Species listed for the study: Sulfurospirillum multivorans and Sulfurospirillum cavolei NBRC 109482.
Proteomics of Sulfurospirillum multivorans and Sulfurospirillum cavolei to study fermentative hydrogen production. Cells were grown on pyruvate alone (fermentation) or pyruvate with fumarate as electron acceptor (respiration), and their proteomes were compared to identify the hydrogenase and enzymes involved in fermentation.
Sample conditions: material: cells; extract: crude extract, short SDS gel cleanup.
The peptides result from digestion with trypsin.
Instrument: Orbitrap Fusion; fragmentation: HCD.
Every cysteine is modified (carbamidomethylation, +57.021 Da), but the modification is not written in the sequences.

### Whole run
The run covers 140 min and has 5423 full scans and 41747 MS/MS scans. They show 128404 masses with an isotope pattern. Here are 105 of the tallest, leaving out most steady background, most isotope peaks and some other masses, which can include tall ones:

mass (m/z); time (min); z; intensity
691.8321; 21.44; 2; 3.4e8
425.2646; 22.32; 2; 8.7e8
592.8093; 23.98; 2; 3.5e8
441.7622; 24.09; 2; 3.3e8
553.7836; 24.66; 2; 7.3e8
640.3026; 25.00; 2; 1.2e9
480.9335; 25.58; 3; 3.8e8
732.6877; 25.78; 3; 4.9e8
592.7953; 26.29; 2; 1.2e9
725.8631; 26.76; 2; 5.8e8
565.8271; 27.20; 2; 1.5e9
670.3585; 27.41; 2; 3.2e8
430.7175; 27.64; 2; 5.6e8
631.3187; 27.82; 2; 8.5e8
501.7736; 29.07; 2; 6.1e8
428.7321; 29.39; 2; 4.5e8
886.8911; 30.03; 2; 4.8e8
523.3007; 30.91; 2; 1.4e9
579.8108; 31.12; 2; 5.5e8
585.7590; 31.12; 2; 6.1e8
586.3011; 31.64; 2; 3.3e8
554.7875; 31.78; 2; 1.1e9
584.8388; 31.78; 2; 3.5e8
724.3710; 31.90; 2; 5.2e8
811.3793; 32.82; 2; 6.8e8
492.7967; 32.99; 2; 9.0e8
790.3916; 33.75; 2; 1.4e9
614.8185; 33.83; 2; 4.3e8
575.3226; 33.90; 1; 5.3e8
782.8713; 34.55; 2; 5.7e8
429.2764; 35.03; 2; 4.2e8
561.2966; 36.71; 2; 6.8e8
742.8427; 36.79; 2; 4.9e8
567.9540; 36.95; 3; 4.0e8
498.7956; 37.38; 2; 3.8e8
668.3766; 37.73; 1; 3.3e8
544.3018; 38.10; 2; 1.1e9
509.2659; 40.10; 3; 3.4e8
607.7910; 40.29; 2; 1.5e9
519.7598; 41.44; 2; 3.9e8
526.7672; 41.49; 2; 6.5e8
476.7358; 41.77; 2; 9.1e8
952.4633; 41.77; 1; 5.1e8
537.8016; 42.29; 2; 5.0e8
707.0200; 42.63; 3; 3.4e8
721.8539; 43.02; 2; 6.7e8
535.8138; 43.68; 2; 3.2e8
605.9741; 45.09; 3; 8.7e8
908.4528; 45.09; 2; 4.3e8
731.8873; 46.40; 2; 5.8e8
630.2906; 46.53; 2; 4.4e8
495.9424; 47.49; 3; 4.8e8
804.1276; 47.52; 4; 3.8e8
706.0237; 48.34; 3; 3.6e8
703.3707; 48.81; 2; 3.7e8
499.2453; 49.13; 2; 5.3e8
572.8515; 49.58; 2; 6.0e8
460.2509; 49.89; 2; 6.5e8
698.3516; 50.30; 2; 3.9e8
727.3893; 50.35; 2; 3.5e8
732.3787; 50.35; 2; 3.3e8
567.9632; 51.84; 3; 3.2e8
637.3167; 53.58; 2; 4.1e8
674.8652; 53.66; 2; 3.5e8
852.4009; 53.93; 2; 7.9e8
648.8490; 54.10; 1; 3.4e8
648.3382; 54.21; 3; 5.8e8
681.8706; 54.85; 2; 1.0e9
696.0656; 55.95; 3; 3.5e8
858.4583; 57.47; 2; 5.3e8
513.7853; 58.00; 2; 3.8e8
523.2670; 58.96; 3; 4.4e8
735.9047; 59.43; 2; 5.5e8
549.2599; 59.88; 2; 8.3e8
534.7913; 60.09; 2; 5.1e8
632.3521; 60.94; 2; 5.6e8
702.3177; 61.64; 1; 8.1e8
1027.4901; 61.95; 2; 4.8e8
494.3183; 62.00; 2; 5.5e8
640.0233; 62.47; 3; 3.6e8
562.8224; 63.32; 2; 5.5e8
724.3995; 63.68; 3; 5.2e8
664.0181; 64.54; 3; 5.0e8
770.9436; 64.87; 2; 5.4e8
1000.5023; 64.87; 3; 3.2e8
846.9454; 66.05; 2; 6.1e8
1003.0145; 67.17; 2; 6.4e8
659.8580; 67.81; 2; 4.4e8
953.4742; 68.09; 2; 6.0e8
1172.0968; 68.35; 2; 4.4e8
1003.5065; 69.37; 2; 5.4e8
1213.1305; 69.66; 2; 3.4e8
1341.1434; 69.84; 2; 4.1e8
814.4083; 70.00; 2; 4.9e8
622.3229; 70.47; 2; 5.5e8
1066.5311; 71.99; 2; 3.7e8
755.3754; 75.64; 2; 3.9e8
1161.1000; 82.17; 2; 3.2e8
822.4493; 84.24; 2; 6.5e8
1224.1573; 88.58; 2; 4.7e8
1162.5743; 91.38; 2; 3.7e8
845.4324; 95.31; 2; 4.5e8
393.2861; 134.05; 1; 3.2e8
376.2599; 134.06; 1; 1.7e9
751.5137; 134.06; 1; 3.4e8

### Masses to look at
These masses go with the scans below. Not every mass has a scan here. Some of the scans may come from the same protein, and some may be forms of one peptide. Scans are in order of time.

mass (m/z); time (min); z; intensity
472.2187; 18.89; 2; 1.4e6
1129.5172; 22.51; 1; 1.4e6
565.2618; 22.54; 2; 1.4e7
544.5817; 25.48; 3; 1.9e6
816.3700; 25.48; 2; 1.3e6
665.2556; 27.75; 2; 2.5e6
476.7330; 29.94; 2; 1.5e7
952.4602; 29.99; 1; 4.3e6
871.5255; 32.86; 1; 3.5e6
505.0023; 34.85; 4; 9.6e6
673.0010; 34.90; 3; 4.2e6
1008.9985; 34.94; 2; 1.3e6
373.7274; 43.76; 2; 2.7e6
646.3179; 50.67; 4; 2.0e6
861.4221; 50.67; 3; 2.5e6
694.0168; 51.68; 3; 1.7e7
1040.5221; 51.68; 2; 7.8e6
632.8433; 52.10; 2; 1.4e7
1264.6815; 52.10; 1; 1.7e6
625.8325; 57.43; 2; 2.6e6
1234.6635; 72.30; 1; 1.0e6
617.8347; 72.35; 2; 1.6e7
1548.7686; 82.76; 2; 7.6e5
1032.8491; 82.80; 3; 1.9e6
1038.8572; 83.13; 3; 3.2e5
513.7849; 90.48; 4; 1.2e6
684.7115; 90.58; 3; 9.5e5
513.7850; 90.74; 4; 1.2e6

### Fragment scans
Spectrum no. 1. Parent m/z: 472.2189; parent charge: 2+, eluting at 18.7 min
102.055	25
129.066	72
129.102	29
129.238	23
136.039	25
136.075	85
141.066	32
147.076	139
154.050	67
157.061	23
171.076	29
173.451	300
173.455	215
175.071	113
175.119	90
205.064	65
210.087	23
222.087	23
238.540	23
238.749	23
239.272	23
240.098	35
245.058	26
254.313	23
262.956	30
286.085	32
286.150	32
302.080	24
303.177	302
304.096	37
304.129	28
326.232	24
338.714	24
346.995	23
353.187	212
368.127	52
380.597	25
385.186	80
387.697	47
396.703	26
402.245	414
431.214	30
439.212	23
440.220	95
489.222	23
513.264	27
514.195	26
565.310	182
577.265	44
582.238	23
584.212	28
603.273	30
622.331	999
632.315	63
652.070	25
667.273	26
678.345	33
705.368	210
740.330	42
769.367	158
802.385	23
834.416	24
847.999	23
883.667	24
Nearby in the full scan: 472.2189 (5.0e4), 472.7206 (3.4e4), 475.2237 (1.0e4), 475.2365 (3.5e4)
Fragment annotation:
GA internal	129.066
Y immonium	136.075
a2	147.076
b2-H2O	157.061
b2	175.071
y1	175.119
M(ox)G internal	205.064
y3-NH3	286.150
y3	303.177
b3-H2O	304.096
y7-CH4SO^2+	353.187
M(ox)GY internal	368.127
y7^2+	385.186
y4	402.245
prec-CH4SO^2+	440.220
y5	565.310
b6-CH4SO	577.265
y6	622.331
y7-CH4SO	705.368
y7	769.367
Peptide call: SSM(ox)GYVGAR
Estimated confidence: 0.99
Also possible: none

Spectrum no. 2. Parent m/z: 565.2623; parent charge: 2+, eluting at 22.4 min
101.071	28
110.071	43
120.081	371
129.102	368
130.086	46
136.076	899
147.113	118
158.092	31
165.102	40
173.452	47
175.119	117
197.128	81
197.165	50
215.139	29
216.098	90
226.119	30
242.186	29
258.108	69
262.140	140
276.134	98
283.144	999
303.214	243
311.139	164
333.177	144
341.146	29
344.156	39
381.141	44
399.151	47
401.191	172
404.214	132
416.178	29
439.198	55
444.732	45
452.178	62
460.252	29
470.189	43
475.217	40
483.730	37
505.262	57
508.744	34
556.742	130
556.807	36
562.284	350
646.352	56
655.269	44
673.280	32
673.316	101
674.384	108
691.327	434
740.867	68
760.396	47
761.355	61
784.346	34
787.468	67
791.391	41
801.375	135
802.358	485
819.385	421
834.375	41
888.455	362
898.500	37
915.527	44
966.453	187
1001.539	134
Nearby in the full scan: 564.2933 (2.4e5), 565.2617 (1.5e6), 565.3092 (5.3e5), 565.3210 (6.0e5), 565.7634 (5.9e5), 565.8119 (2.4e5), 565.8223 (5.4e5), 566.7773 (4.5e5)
Fragment annotation:
Q immonium	101.071
F immonium	120.081
y1-H2O	129.102
y1-NH3	130.086
Y immonium	136.076
y1	147.113
QE internal	258.108
y2	262.140
FQ internal	276.134
a2	283.144
b2	311.139
y3	333.177
y8-H2O^2+	401.191
y4	404.214
QEGT internal	416.178
b3	439.198
y9-NH3^2+	475.217
y9^2+	483.730
y5	505.262
y6	562.284
y7-H2O	673.316
y7	691.327
y8-H2O	801.375
y8-NH3	802.358
y8	819.385
y9	966.453
Peptide call: YFQEGTAADK
Estimated confidence: 0.99
Also possible: none
Another precursor seems to contribute: KIGANSVGVER [z=2] - y1 175.119, b2 242.186, y4 460.252, y6 646.352, y7 760.396, y9 888.455, y10 1001.539

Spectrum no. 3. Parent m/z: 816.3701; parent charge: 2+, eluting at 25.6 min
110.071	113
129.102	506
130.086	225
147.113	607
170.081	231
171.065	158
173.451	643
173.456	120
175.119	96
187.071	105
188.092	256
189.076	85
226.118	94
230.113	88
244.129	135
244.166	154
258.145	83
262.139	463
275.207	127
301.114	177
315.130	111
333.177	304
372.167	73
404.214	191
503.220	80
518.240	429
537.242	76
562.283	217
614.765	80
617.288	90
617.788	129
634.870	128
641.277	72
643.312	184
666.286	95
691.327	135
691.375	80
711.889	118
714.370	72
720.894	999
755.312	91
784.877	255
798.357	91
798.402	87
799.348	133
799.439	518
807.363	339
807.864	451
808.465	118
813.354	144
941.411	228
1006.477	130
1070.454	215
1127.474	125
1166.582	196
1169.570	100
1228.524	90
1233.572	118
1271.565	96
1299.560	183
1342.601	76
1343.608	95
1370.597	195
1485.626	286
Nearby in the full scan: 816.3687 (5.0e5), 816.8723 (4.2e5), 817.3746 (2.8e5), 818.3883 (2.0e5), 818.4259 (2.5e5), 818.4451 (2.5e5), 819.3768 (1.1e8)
Relative to scan 2, this peptide measures about 502.22 Da heavier. Shared peaks include scan 2's y1, y2, y3, y4, y6 and y7. Moved by the same mass: scan 2's b2 to 813.354 (b7 here), b3 to 941.411 (b8 here).
Fragment annotation:
y1-H2O	129.102
y1-NH3	130.086
y1	147.113
EG internal	187.071
GTA internal	230.113
y2-H2O	244.129
y2	262.139
QEG internal	315.130
y3	333.177
y4	404.214
b5	503.220
y6	562.283
b11^2+	614.765
b12-H2O^2+	641.277
y11^2+	643.312
b6	666.286
y7	691.327
prec-H2O^2+	807.363
prec-H2O^2+ isotope	807.864
b7	813.354
b8	941.411
b9	1070.454
b10	1127.474
b11	1228.524
a12	1271.565
b12	1299.560
a13	1342.601
a13 isotope	1343.608
b13	1370.597
b14	1485.626
Peptide call: GSSDRYFQEGTAADK
Estimated confidence: 0.99
Also possible: none

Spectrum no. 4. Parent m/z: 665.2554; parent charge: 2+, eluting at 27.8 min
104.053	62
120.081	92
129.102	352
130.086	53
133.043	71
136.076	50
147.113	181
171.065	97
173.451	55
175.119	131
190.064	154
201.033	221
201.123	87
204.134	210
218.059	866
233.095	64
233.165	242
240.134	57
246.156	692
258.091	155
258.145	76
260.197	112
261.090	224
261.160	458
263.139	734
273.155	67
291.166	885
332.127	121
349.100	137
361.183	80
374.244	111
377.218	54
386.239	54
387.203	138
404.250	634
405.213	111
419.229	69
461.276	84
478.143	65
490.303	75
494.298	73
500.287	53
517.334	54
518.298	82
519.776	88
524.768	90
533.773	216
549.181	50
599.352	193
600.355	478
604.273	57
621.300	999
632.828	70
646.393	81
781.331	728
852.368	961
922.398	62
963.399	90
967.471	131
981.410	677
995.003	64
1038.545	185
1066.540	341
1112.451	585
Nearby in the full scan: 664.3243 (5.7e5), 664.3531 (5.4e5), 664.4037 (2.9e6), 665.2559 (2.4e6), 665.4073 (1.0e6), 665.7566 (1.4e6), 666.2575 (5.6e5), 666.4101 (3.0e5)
Fragment annotation:
M immonium	104.053
C(cam) immonium	133.043
Y immonium	136.076
y1	175.119
a2	190.064
b2	218.059
ME-CO internal	233.095
y2	246.156
CP internal	258.091
ME internal	261.090
MEA internal	332.127
b3	349.100
y3	361.183
b4	478.143
b5	549.181
y5-NH3	604.273
y5	621.300
y6	781.331
y7	852.368
y8-H2O	963.399
y8	981.410
y9	1112.451
Peptide call: GCMEACPYDAR
Estimated confidence: 0.99
Also possible: none

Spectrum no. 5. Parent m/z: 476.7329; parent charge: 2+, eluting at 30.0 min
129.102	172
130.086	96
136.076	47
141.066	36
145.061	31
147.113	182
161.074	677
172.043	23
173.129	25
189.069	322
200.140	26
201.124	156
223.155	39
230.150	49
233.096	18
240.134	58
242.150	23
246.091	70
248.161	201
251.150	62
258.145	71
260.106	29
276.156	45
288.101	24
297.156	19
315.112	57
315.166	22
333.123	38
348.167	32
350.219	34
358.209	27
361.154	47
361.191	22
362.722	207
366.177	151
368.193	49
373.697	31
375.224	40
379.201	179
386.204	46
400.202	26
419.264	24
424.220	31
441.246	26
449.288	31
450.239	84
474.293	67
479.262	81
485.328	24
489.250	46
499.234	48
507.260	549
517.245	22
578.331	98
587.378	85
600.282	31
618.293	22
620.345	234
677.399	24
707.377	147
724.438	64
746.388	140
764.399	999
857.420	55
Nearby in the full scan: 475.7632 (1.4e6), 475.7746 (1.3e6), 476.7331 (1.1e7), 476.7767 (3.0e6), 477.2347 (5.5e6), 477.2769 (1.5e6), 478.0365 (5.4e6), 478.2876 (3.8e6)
Fragment annotation:
y1-H2O	129.102
y1-NH3	130.086
GS internal	145.061
y1	147.113
a2	161.074
SI-CO internal	173.129
b2	189.069
SI internal	201.124
y2-H2O	230.150
MT internal	233.096
GSI-H2O internal	240.134
IGA internal	242.150
b3	246.091
y2	248.161
GSI internal	258.145
GAM internal	260.106
b4-H2O	315.112
GSIG internal	315.166
b4	333.123
GAMT internal	361.154
y3-H2O	361.191
y8-H2O^2+	373.697
y3	379.201
y4	450.239
y5-H2O	489.250
y5	507.260
y6	620.345
y7	707.377
y8-H2O	746.388
y8	764.399
Peptide call: GMGSIGAMTK
Estimated confidence: 0.99
Also possible: none
Another precursor seems to contribute: DIHIVVEK [z=2] - y2 276.156, b3 366.177, y3 375.224, y4 474.293, b4 479.262, b5 578.331, y5 587.378, b6 677.399, y6 724.438

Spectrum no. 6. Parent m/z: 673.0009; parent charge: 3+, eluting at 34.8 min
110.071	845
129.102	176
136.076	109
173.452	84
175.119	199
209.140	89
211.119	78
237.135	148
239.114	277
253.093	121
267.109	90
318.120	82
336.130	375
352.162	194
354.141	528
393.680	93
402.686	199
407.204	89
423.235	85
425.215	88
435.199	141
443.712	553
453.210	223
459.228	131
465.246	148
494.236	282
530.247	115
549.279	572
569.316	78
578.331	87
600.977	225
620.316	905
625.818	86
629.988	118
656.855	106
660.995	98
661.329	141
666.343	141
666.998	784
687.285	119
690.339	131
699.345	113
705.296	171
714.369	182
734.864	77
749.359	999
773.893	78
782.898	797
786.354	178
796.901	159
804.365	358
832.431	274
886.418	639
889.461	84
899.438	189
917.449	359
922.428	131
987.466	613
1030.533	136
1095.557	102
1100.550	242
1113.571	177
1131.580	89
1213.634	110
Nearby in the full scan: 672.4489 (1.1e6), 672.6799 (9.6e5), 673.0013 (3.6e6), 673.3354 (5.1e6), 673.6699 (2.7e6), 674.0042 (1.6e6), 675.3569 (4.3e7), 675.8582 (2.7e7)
Fragment annotation:
H immonium	110.071
Y immonium	136.076
y1	175.119
HV-CO internal	209.140
TH-CO internal	211.119
HV internal	237.135
TH internal	239.114
HD internal	253.093
HE internal	267.109
b3-H2O	336.130
VHD internal	352.162
b3	354.141
b7-H2O^2+	393.680
b7^2+	402.686
a4	425.215
b4-H2O	435.199
y7^2+	443.712
b4	453.210
b8^2+	459.228
HDVI internal	465.246
y8^2+	494.236
y4	549.279
y15^3+	600.977
y5	620.316
b11-H2O^2+	625.818
y16^3+	629.988
y11^2+	656.855
prec-H2O^3+	666.998
b6-H2O	687.285
b12-H2O^2+	690.339
b12^2+	699.345
b6	705.296
y12^2+	714.369
b13^2+	734.864
y6	749.359
y13-H2O^2+	773.893
y13^2+	782.898
b7-H2O	786.354
b7	804.365
y14^2+	832.431
y7	886.418
b8-H2O	899.438
b8	917.449
y8	987.466
b9	1030.533
y9	1100.550
b10-H2O	1113.571
b10	1131.580
y10	1213.634
Peptide call: ESHVHDVIITHEAPNYR
Estimated confidence: 0.99
Also possible: none

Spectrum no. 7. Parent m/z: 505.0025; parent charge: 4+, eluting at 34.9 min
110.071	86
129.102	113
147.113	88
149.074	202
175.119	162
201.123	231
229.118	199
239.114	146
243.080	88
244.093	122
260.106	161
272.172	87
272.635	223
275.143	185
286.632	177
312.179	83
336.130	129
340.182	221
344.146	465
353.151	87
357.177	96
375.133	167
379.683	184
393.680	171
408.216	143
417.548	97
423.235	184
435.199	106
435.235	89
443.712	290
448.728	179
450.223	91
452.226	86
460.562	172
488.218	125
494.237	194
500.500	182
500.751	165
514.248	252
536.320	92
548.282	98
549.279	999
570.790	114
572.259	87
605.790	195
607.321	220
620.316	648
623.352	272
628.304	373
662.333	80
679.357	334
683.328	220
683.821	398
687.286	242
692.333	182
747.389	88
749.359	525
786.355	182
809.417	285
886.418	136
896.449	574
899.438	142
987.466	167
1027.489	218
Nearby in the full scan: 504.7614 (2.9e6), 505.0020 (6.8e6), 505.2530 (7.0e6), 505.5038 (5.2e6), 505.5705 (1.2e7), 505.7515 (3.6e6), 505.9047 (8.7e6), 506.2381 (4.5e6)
Same neutral mass as scan 6, at another charge and at about the same time. Recurring here: scan 6's y1, y4, y5, y6, y7, y7^2+, y8 and y8^2+.
Fragment annotation:
H immonium	110.071
y1	175.119
TH internal	239.114
y4^2+	275.143
b5-H2O^2+	286.632
b3-H2O	336.130
b6-H2O^2+	344.146
b6^2+	353.151
b7-H2O^2+	393.680
b4-H2O	435.199
y7^2+	443.712
b8-H2O^2+	450.223
y3	452.226
y8^2+	494.237
prec-H2O^4+	500.500
prec-NH3^4+	500.751
y4	549.279
b5-H2O	572.259
y10^2+	607.321
y5	620.316
b6-H2O	687.286
y6	749.359
b7-H2O	786.355
y7	886.418
b8-H2O	899.438
y8	987.466
Peptide call: ESHVHDVIITHEAPNYR
Estimated confidence: 0.99
Also possible: none
Another precursor seems to contribute: MQDLMSGESFNKK [z=3] - y1 147.113, b2 260.106, b3 375.133, b4 488.218, y4 536.320, y5 623.352, y7 809.417, y8 896.449, y9 1027.489

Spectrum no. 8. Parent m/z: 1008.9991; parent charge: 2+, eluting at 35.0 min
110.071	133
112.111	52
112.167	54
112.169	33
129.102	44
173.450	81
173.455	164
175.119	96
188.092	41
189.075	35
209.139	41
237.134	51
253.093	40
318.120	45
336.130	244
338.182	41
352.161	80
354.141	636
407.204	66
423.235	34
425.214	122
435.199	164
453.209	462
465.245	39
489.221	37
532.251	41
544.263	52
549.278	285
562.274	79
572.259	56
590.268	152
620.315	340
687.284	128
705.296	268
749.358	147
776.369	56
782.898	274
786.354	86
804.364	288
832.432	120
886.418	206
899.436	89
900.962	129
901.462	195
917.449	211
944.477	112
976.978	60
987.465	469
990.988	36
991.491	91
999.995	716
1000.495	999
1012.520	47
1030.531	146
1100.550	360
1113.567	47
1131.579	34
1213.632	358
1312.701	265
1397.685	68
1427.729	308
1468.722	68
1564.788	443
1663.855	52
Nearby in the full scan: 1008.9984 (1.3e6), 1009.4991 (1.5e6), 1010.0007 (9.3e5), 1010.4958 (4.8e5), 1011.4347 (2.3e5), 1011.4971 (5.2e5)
Same neutral mass as scan 7, in a different charge state and at about the same time. Recurring here: that scan's y1, y4, y5, y6, y7 and y8.
Fragment annotation:
H immonium	110.071
y1	175.119
HV-CO internal	209.139
HV internal	237.134
HD internal	253.093
b3-H2O	336.130
y2	338.182
VHD internal	352.161
b3	354.141
a4	425.214
b4-H2O	435.199
b4	453.209
HDVI internal	465.245
HVHD internal	489.221
y4-NH3	532.251
y4	549.278
a5	562.274
b5-H2O	572.259
b5	590.268
y5	620.315
b6-H2O	687.284
b6	705.296
y6	749.358
a7	776.369
y13^2+	782.898
b7-H2O	786.354
b7	804.364
y14^2+	832.432
y7	886.418
b8-H2O	899.436
y15^2+	900.962
y15^2+ isotope	901.462
b8	917.449
y16^2+	944.477
y8	987.465
prec-H2O^2+	999.995
prec-H2O^2+ isotope	1000.495
b9-H2O	1012.520
b9	1030.531
y9	1100.550
b10-H2O	1113.567
b10	1131.579
y10	1213.632
y11	1312.701
b12	1397.685
y12	1427.729
b13	1468.722
y13	1564.788
y14	1663.855
Peptide call: ESHVHDVIITHEAPNYR
Estimated confidence: 0.99
Also possible: none

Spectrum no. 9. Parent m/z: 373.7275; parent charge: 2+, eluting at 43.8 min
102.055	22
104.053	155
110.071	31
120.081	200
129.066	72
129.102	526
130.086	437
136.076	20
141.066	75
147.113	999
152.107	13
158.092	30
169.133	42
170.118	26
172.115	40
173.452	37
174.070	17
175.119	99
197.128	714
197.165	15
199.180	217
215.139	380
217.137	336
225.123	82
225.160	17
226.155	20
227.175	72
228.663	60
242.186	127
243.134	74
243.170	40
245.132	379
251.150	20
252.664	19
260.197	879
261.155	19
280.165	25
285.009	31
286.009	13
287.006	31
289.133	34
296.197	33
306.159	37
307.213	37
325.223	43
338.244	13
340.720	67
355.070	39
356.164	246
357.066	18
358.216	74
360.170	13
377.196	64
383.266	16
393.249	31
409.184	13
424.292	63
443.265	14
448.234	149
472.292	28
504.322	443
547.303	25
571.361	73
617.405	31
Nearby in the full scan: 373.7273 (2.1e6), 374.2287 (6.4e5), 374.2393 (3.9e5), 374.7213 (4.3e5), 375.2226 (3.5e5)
Fragment annotation: none
Peptide call: no peptide assigned

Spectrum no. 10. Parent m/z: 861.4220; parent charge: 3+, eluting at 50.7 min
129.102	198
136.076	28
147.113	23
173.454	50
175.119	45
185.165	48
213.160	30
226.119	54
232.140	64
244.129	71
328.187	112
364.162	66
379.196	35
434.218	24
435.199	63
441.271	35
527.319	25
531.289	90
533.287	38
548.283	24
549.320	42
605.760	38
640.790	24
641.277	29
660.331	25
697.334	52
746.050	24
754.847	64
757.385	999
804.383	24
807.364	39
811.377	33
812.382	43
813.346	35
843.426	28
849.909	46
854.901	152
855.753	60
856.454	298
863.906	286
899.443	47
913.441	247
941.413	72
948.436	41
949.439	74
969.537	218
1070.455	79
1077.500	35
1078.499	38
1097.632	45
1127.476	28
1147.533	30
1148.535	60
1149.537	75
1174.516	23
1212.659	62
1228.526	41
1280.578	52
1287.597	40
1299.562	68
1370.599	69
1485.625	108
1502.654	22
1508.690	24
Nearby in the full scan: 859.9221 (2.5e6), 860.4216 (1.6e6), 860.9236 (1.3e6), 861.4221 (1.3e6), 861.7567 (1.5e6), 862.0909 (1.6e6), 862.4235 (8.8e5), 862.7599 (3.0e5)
Against scan 3, this peptide measures about 950.52 Da heavier. Recurring here: scan 3's b7, b8, b9, b10, b11, b12, b13 and b14. Moved by the same mass: that scan's y1 to 1097.632 (y10 here), y2 to 1212.659 (y11 here).
Fragment annotation:
Y immonium	136.076
y1	175.119
y2	232.140
DK internal	244.129
y7^2+	379.196
DRY internal	435.199
y5	531.289
y10^2+	549.320
b11-H2O^2+	605.760
b12-H2O^2+	641.277
y6	660.331
y7	757.385
b15^2+	807.364
b7	813.346
b16-H2O^2+	854.901
prec-NH3^3+	855.753
y8	856.454
b16^2+	863.906
b17^2+	913.441
b8	941.413
y9	969.537
b9	1070.455
y10	1097.632
b10	1127.476
y11	1212.659
b11	1228.526
b12	1299.562
b13	1370.599
b14	1485.625
Peptide call: GSSDRYFQEGTAADKLVPEGIEGR
Estimated confidence: 0.99
Also possible: none
Another precursor seems to contribute: IVDLMAQHYDVVCR [z=2] - b2 213.160, b3 328.187, y3 434.218, b4 441.271, y4 533.287, y6 811.377, y7 948.436, y9 1147.533

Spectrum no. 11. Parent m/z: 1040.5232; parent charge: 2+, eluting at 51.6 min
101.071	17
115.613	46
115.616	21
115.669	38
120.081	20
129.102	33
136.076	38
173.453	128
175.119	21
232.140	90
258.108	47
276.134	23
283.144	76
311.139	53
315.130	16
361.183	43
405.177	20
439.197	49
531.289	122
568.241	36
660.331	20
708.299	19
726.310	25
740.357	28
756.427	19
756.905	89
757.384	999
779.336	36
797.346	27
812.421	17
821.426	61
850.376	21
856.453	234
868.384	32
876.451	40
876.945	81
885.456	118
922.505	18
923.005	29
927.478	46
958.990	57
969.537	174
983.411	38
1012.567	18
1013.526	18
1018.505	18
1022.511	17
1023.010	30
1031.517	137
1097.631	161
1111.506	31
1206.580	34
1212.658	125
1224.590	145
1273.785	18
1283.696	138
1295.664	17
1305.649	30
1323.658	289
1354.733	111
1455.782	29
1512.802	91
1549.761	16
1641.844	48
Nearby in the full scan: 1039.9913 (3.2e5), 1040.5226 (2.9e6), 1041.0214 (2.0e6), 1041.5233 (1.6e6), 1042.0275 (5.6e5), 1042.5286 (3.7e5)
Compared with scan 10, this peptide measures about 502.21 Da lighter. The peaks in common include scan 10's y2, y5, y6, y7, y8, y9, y10 and y11. Shifted by that mass: that scan's b7 to 311.139 (b2 here), b8 to 439.197 (b3 here), b9 to 568.241 (b4 here), b11 to 726.310 (b6 here), b12 to 797.346 (b7 here).
Fragment annotation:
Q immonium	101.071
F immonium	120.081
Y immonium	136.076
y1	175.119
y2	232.140
QE internal	258.108
FQ internal	276.134
a2	283.144
b2	311.139
QEG internal	315.130
y3	361.183
FQE internal	405.177
b3	439.197
y5	531.289
b4	568.241
y6	660.331
b6-H2O	708.299
b6	726.310
y7-NH3	740.357
y15^2+	756.905
y7	757.384
b7-H2O	779.336
b7	797.346
y16-H2O^2+	812.421
y16^2+	821.426
b8-H2O	850.376
y8	856.453
b8	868.384
y17-H2O^2+	876.451
y17-NH3^2+	876.945
y17^2+	885.456
y18^2+	958.990
y9	969.537
b9	983.411
prec-H2O^2+	1031.517
y10	1097.631
b10	1111.506
b11-H2O	1206.580
y11	1212.658
b11	1224.590
y12	1283.696
a12	1295.664
b12-H2O	1305.649
b12	1323.658
y13	1354.733
y14	1455.782
y15	1512.802
b14	1549.761
y16	1641.844
Peptide call: YFQEGTAADKLVPEGIEGR
Estimated confidence: 0.99
Also possible: none

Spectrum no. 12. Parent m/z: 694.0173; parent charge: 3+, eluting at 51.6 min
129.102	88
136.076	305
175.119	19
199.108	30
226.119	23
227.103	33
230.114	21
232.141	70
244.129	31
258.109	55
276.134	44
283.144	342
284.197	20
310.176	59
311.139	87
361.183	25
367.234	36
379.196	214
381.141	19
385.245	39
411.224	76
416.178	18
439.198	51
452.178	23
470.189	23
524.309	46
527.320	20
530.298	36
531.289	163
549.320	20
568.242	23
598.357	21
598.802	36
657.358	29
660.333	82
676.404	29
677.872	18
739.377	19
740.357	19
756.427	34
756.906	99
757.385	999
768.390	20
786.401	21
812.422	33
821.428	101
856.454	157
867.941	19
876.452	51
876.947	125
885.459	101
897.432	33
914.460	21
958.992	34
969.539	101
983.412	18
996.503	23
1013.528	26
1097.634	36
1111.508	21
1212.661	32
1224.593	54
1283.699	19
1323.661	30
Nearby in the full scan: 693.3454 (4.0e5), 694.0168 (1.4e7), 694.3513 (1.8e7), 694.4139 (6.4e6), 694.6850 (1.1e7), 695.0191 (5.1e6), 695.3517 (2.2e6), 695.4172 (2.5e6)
The same neutral mass as scan 11, in a different charge state and at about the same time. The peaks in common include scan 11's y9, y10, y11, y12, y15^2+, y16^2+, y17^2+ and y18^2+.
Fragment annotation:
Y immonium	136.076
y1	175.119
PE-CO internal	199.108
PE internal	227.103
GTA internal	230.114
y2	232.141
DK internal	244.129
QE internal	258.109
FQ internal	276.134
a2	283.144
b2	311.139
y3	361.183
y7^2+	379.196
QEGT internal	416.178
b3	439.198
y5	531.289
y10^2+	549.320
b4	568.242
y6	660.333
y13^2+	677.872
y7-H2O	739.377
y7-NH3	740.357
y15^2+	756.906
y7	757.385
y16-H2O^2+	812.422
y16^2+	821.428
y8	856.454
y17-H2O^2+	876.452
y17-NH3^2+	876.947
y17^2+	885.459
y18^2+	958.992
y9	969.539
b9	983.412
y10	1097.634
b10	1111.508
y11	1212.661
b11	1224.593
y12	1283.699
b12	1323.661
Peptide call: YFQEGTAADKLVPEGIEGR
Estimated confidence: 0.99
Also possible: none

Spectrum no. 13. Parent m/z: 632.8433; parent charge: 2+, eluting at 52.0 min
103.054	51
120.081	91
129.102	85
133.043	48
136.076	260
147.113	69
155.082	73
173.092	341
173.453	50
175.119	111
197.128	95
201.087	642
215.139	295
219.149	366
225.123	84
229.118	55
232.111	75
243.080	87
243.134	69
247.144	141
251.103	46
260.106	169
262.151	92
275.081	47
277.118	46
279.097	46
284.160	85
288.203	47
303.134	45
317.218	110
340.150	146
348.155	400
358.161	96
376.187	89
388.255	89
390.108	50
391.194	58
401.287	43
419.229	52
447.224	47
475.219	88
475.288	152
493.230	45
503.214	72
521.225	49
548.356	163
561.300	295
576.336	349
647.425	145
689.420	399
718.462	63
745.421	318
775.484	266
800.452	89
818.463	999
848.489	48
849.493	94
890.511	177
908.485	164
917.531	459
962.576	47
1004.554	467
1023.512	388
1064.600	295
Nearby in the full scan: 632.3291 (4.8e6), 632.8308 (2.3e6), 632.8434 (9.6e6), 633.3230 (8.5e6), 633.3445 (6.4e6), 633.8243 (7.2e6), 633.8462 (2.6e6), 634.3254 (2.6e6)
Fragment annotation:
F immonium	120.081
y1-H2O	129.102
y1	147.113
a2	173.092
IT-H2O internal	197.128
b2	201.087
IT internal	215.139
FV-CO internal	219.149
VE internal	229.118
FV internal	247.144
EF internal	277.118
y3	317.218
b3	348.155
EFV internal	376.187
y4	388.255
a4	419.229
b4	447.224
y5	475.288
y6	576.336
y7	689.420
y8-H2O	800.452
y8	818.463
y9	917.531
y10	1064.600
Peptide call: AEFVEITSAGLK
Estimated confidence: 0.99
Also possible: none
Another precursor seems to contribute: EIDYIAGIESR [z=2] - y1 175.119, b2 243.134, y2 262.151, b3 358.161, y3 391.194, b4 521.225, y5 561.300, y7 745.421, y8 908.485, y9 1023.512

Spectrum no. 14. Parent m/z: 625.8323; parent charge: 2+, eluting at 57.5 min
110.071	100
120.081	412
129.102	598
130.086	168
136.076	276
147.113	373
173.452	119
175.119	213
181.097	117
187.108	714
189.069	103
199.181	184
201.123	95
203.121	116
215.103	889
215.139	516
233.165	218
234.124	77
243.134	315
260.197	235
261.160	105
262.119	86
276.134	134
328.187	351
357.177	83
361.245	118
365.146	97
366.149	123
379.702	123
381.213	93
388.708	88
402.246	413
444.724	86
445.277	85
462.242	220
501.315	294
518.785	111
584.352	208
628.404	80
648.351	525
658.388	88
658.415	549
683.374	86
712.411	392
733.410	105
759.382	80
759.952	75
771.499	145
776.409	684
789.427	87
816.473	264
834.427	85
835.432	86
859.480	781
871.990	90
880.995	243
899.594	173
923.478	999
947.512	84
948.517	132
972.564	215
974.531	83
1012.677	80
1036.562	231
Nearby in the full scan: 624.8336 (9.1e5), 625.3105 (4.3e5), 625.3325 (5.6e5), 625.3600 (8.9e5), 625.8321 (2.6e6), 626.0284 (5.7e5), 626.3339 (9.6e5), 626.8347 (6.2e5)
Fragment annotation:
F immonium	120.081
y1	175.119
a2	187.108
b2	215.103
IF-CO internal	233.165
IF internal	261.160
FQ internal	276.134
b3	328.187
y7^2+	388.708
y4	402.246
y8^2+	462.242
y5	501.315
y9^2+	518.785
y6-CH4SO	584.352
y6	648.351
y7-CH4SO	712.411
y7-NH3	759.382
y7	776.409
y8-CH4SO	859.480
y8	923.478
y9-CH4SO	972.564
y9	1036.562
Peptide call: DVIFQM(ox)VGGLR
Estimated confidence: 0.99
Also possible: none

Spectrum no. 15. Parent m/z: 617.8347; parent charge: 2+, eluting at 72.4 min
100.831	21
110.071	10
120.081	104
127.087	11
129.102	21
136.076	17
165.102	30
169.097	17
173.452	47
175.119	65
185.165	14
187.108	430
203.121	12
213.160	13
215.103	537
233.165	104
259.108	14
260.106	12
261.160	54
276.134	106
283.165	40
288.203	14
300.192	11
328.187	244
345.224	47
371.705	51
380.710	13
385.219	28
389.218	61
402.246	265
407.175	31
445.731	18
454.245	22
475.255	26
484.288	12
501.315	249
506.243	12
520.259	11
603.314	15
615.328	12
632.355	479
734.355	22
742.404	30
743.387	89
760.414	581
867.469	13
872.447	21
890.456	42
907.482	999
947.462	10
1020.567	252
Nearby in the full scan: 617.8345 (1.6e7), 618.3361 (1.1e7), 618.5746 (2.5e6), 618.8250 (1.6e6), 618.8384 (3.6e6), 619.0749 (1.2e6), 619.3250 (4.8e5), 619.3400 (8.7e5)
Compared with scan 14, the neutral mass is about 16.00 Da lighter. Recurring here: that scan's b2, b3, y1, y4 and y5. Moved by the same mass, divided by the ion's charge: that scan's y6 to 632.355, y7 to 760.414, y7^2+ to 380.710, y8 to 907.482, y8^2+ to 454.245.
Fragment annotation:
F immonium	120.081
y1	175.119
VI-CO internal	185.165
a2	187.108
VI internal	213.160
b2	215.103
IF-CO internal	233.165
QM internal	260.106
IF internal	261.160
FQ internal	276.134
y2	288.203
a3	300.192
b3	328.187
y3	345.224
y7^2+	380.710
y4-NH3	385.219
IFQ internal	389.218
y4	402.246
FQM internal	407.175
y8-NH3^2+	445.731
y8^2+	454.245
b4	475.255
y5-NH3	484.288
y5	501.315
FQMV internal	506.243
IFQM internal	520.259
b5	603.314
y6-NH3	615.328
y6	632.355
b6	734.355
y7-NH3	743.387
y7	760.414
y8	907.482
b9	947.462
y9	1020.567
Peptide call: DVIFQMVGGLR
Estimated confidence: 0.99
Also possible: none

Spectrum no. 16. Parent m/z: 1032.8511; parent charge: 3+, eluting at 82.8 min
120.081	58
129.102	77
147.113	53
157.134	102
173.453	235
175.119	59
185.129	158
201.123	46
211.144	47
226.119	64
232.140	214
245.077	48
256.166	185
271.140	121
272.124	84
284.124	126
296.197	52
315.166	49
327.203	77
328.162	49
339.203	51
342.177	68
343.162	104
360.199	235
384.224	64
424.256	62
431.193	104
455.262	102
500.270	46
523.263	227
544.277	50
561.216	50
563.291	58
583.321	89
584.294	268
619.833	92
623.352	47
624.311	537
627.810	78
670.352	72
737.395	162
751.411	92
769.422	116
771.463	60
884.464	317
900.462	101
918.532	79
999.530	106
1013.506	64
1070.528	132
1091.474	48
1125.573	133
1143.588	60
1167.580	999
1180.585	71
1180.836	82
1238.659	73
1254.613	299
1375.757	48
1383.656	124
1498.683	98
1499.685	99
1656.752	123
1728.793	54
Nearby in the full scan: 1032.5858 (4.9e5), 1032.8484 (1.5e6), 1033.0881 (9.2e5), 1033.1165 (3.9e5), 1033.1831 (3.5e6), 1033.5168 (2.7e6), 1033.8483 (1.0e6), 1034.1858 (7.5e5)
Fragment annotation:
F immonium	120.081
a2	157.134
y1	175.119
b2	185.129
SL internal	201.123
y2	232.140
DE internal	245.077
b3	256.166
AAGA internal	271.140
PGE internal	284.124
QSV internal	315.166
b4	327.203
AGAQ internal	328.162
y3	360.199
b5	384.224
PGEF internal	431.193
b6	455.262
y4	523.263
PGEFI internal	544.277
b7	583.321
y10^2+	584.294
y5	624.311
y11^2+	627.810
b8	670.352
y6	737.395
b9-H2O	751.411
b9	769.422
y7	884.464
b10	900.462
b11	999.530
y8	1013.506
y9	1070.528
b13-H2O	1125.573
b13	1143.588
y10	1167.580
b14-H2O	1238.659
y11	1254.613
y12	1383.656
y13	1498.683
y13 isotope	1499.685
y15	1656.752
Peptide call: ALAAGAQSVMVGSLLAGTDESPGEFITYQGR
Estimated confidence: 0.99
Also possible: none

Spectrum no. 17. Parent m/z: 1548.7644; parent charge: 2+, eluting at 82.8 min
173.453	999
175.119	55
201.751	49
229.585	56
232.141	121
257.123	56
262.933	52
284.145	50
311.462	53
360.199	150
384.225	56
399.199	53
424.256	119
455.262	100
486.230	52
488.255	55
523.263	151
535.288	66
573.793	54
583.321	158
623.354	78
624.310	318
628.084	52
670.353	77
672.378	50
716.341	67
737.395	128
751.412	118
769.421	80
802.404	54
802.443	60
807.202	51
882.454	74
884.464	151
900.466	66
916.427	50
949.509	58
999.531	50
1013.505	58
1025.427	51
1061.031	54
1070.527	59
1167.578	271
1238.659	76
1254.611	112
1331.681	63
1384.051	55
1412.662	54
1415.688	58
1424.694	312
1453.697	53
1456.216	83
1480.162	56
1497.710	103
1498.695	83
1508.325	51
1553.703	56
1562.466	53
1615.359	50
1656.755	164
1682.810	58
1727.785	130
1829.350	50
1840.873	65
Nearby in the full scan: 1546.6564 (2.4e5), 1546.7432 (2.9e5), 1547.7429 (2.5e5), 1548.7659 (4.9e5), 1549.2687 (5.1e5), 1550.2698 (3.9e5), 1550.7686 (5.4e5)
Same neutral mass as scan 16, at another charge and at about the same time. Shared peaks include scan 16's y6, y7, y8, y9, y10, y11, y13 and y15.
Fragment annotation:
y1	175.119
y2	232.141
GAQ internal	257.123
y3	360.199
b5	384.225
b6	455.262
y4	523.263
b7	583.321
y5	624.310
b8	670.353
y6	737.395
b9-H2O	751.412
b9	769.421
b10-H2O	882.454
y7	884.464
b10	900.466
b11	999.531
y8	1013.505
y9	1070.527
y10	1167.578
b14-H2O	1238.659
y11	1254.611
y13	1498.695
y15	1656.755
y16	1727.785
y17	1840.873
Peptide call: ALAAGAQSVMVGSLLAGTDESPGEFITYQGR
Estimated confidence: 0.99
Also possible: none

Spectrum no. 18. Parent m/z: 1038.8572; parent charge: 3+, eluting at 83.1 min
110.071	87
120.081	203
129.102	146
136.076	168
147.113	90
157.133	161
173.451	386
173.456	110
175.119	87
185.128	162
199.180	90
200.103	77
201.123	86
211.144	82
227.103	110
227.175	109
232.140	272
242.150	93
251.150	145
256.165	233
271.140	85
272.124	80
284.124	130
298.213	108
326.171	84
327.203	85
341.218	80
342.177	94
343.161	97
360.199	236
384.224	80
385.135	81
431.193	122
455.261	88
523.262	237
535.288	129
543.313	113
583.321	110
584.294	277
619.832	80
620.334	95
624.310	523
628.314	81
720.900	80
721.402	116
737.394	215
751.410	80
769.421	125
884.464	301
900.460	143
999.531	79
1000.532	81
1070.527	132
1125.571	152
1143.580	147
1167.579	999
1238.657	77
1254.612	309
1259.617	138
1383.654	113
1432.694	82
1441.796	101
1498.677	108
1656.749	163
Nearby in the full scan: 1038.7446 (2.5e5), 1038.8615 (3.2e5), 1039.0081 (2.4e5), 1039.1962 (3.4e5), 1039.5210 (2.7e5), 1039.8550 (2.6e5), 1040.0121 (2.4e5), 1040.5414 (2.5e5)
Fragment annotation:
F immonium	120.081
Y immonium	136.076
a2	157.133
y1	175.119
b2	185.128
LL-CO internal	199.180
AQ internal	200.103
SL internal	201.123
LL internal	227.175
y2	232.140
LAG internal	242.150
b3	256.165
AAGA internal	271.140
PGE internal	284.124
LLA internal	298.213
b4	327.203
y3	360.199
b5	384.224
PGEF internal	431.193
b6	455.261
y4	523.262
b7	583.321
y10^2+	584.294
y5	624.310
y6	737.394
b9-H2O	751.410
b9	769.421
y7	884.464
y9	1070.527
y10	1167.579
y11	1254.612
y12	1383.654
y13	1498.677
y15	1656.749
Peptide call: ALAAGAQSVM(ox)VGSLLAGTDESPGEFITYQGR isolated at M+2
Estimated confidence: 0.90
Also possible: none

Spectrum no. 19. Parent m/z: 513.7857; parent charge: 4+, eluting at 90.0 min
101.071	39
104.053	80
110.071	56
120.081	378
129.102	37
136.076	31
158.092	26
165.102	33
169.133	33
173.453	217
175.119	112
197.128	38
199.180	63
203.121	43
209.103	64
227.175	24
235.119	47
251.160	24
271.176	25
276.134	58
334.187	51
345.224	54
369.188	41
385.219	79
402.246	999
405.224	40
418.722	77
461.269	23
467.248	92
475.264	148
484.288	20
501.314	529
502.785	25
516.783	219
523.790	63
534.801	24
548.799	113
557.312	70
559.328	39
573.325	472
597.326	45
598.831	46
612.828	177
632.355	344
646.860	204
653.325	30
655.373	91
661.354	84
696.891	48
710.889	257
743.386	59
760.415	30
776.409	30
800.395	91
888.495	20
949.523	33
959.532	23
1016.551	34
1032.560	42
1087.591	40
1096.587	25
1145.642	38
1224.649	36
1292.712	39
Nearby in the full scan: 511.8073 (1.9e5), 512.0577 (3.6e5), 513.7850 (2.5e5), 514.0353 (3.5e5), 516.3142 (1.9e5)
Against scan 15, the neutral mass is about 817.46 Da heavier. Recurring here: that scan's y1, y3, y4, y5, y6 and y7. Shifted by that mass: scan 15's b2 to 1032.560 (b10 here), b3 to 1145.642 (b11 here), b4 to 1292.712 (b12 here).
Fragment annotation:
Q immonium	101.071
M immonium	104.053
H immonium	110.071
F immonium	120.081
y1-NH3	158.092
a2	169.133
y1	175.119
b2	197.128
HA internal	209.103
PH internal	235.119
y5^2+	251.160
y2-NH3	271.176
FQ internal	276.134
b3	334.187
y3	345.224
y4-NH3	385.219
y4	402.246
b4	405.224
b9^2+	467.248
y5-NH3	484.288
y5	501.314
b10^2+	516.783
b11^2+	573.325
y6	632.355
b12^2+	646.860
b13^2+	710.889
y7-NH3	743.386
y7	760.415
b14^2+	776.409
b10	1032.560
b11	1145.642
b12	1292.712
Peptide call: VPHAGSIRDVIFQMVGGLR
Estimated confidence: 0.99
Also possible: none

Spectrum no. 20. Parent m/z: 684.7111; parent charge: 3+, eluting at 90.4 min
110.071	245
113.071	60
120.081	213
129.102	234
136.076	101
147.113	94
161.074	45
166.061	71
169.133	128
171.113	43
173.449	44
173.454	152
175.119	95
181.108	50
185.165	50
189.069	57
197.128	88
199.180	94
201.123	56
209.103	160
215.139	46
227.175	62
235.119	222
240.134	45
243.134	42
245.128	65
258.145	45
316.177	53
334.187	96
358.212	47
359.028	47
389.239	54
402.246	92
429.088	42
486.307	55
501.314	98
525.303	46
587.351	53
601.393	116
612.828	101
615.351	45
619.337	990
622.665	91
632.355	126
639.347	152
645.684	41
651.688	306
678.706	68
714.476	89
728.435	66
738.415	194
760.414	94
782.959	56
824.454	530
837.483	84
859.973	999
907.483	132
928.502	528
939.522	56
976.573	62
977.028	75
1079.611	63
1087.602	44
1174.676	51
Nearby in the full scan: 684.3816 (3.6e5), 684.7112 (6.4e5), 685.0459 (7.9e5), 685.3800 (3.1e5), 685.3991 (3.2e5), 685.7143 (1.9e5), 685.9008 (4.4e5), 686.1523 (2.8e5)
Same neutral mass as scan 19, in a different charge state and at about the same time. Recurring here: that scan's b2, b3, y1, y4, y5, y6 and y7.
Fragment annotation:
H immonium	110.071
F immonium	120.081
a2	169.133
GL internal	171.113
y1	175.119
HA-CO internal	181.108
b2	197.128
SI internal	201.123
HA internal	209.103
PH internal	235.119
GSI-H2O internal	240.134
GSI internal	258.145
b3-H2O	316.177
b3	334.187
y4	402.246
y5	501.314
y17^3+	619.337
y6	632.355
y18^3+	651.688
prec-H2O^3+	678.706
y7	760.414
y15^2+	824.454
y16^2+	859.973
y8	907.483
y17^2+	928.502
y18^2+	977.028
Peptide call: VPHAGSIRDVIFQMVGGLR
Estimated confidence: 0.99
Also possible: none

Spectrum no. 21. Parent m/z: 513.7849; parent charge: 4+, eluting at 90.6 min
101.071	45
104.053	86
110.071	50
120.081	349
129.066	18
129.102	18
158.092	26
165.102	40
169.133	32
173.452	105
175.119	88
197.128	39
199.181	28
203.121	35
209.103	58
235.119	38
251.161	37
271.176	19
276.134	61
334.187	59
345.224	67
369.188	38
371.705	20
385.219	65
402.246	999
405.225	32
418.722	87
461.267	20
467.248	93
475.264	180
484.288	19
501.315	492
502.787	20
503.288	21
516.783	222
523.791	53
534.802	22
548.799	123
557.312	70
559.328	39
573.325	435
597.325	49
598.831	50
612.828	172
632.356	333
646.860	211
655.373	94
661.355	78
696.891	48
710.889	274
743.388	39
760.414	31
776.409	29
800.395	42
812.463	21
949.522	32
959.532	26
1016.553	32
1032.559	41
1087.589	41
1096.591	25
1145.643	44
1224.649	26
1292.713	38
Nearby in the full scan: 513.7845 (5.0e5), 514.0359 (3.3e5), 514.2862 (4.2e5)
Same neutral mass as scan 20, in a different charge state and at about the same time. The peaks in common include that scan's b2, b3, y1, y4, y5, y6 and y7.
Fragment annotation:
Q immonium	101.071
M immonium	104.053
H immonium	110.071
F immonium	120.081
AG internal	129.066
y1-NH3	158.092
a2	169.133
y1	175.119
b2	197.128
HA internal	209.103
PH internal	235.119
y5^2+	251.161
y2-NH3	271.176
FQ internal	276.134
b3	334.187
y3	345.224
y4-NH3	385.219
y4	402.246
b4	405.225
b9^2+	467.248
y5-NH3	484.288
y5	501.315
b10^2+	516.783
b11^2+	573.325
y6	632.356
b12^2+	646.860
b13^2+	710.889
y7-NH3	743.388
y7	760.414
b14^2+	776.409
b10	1032.559
b11	1145.643
b12	1292.713
Peptide call: VPHAGSIRDVIFQMVGGLR
Estimated confidence: 0.99
Also possible: none

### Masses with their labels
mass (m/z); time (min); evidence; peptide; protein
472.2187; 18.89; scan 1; SSM(ox)GYVGAR; guaB
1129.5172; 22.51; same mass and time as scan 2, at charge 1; YFQEGTAADK; guaB
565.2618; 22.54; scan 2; YFQEGTAADK; guaB
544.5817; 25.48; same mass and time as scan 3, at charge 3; GSSDRYFQEGTAADK; guaB
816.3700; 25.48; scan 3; GSSDRYFQEGTAADK; guaB
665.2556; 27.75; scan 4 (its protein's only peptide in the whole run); GCMEACPYDAR; Polysulfide reductase, chain B (A0AA86AP50) (rests on one peptide)
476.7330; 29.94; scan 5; GMGSIGAMTK; guaB
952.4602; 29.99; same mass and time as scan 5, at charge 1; GMGSIGAMTK; guaB
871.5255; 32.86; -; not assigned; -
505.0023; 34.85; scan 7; ESHVHDVIITHEAPNYR; guaB
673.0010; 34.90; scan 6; ESHVHDVIITHEAPNYR; guaB
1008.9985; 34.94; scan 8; ESHVHDVIITHEAPNYR; guaB
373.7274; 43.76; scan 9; not assigned; -
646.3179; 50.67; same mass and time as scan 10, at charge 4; GSSDRYFQEGTAADKLVPEGIEGR; guaB
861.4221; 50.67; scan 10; GSSDRYFQEGTAADKLVPEGIEGR; guaB
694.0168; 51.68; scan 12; YFQEGTAADKLVPEGIEGR; guaB
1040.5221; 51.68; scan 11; YFQEGTAADKLVPEGIEGR; guaB
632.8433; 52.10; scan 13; AEFVEITSAGLK; guaB
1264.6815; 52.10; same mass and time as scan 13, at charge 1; AEFVEITSAGLK; guaB
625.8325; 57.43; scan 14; DVIFQM(ox)VGGLR; guaB
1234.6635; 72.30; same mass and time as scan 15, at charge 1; DVIFQMVGGLR; guaB
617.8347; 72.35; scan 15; DVIFQMVGGLR; guaB
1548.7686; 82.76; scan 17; ALAAGAQSVMVGSLLAGTDESPGEFITYQGR; guaB
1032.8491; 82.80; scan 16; ALAAGAQSVMVGSLLAGTDESPGEFITYQGR; guaB
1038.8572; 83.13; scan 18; ALAAGAQSVM(ox)VGSLLAGTDESPGEFITYQGR isolated at M+2; guaB
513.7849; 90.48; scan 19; VPHAGSIRDVIFQMVGGLR; guaB
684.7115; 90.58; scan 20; VPHAGSIRDVIFQMVGGLR; guaB
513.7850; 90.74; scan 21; VPHAGSIRDVIFQMVGGLR; guaB

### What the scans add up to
- Scans 1, 2, 3, 5, 6, 7, 8, 10, 11, 12, 13, 14, 15, 16, 17, 18, 19, 20 and 21: 11 peptides of Inosine-5'-monophosphate dehydrogenase (guaB, A0AA86DYY9). These scans cover residues 345-375, 382-443 and 452-480 of its 482 residues.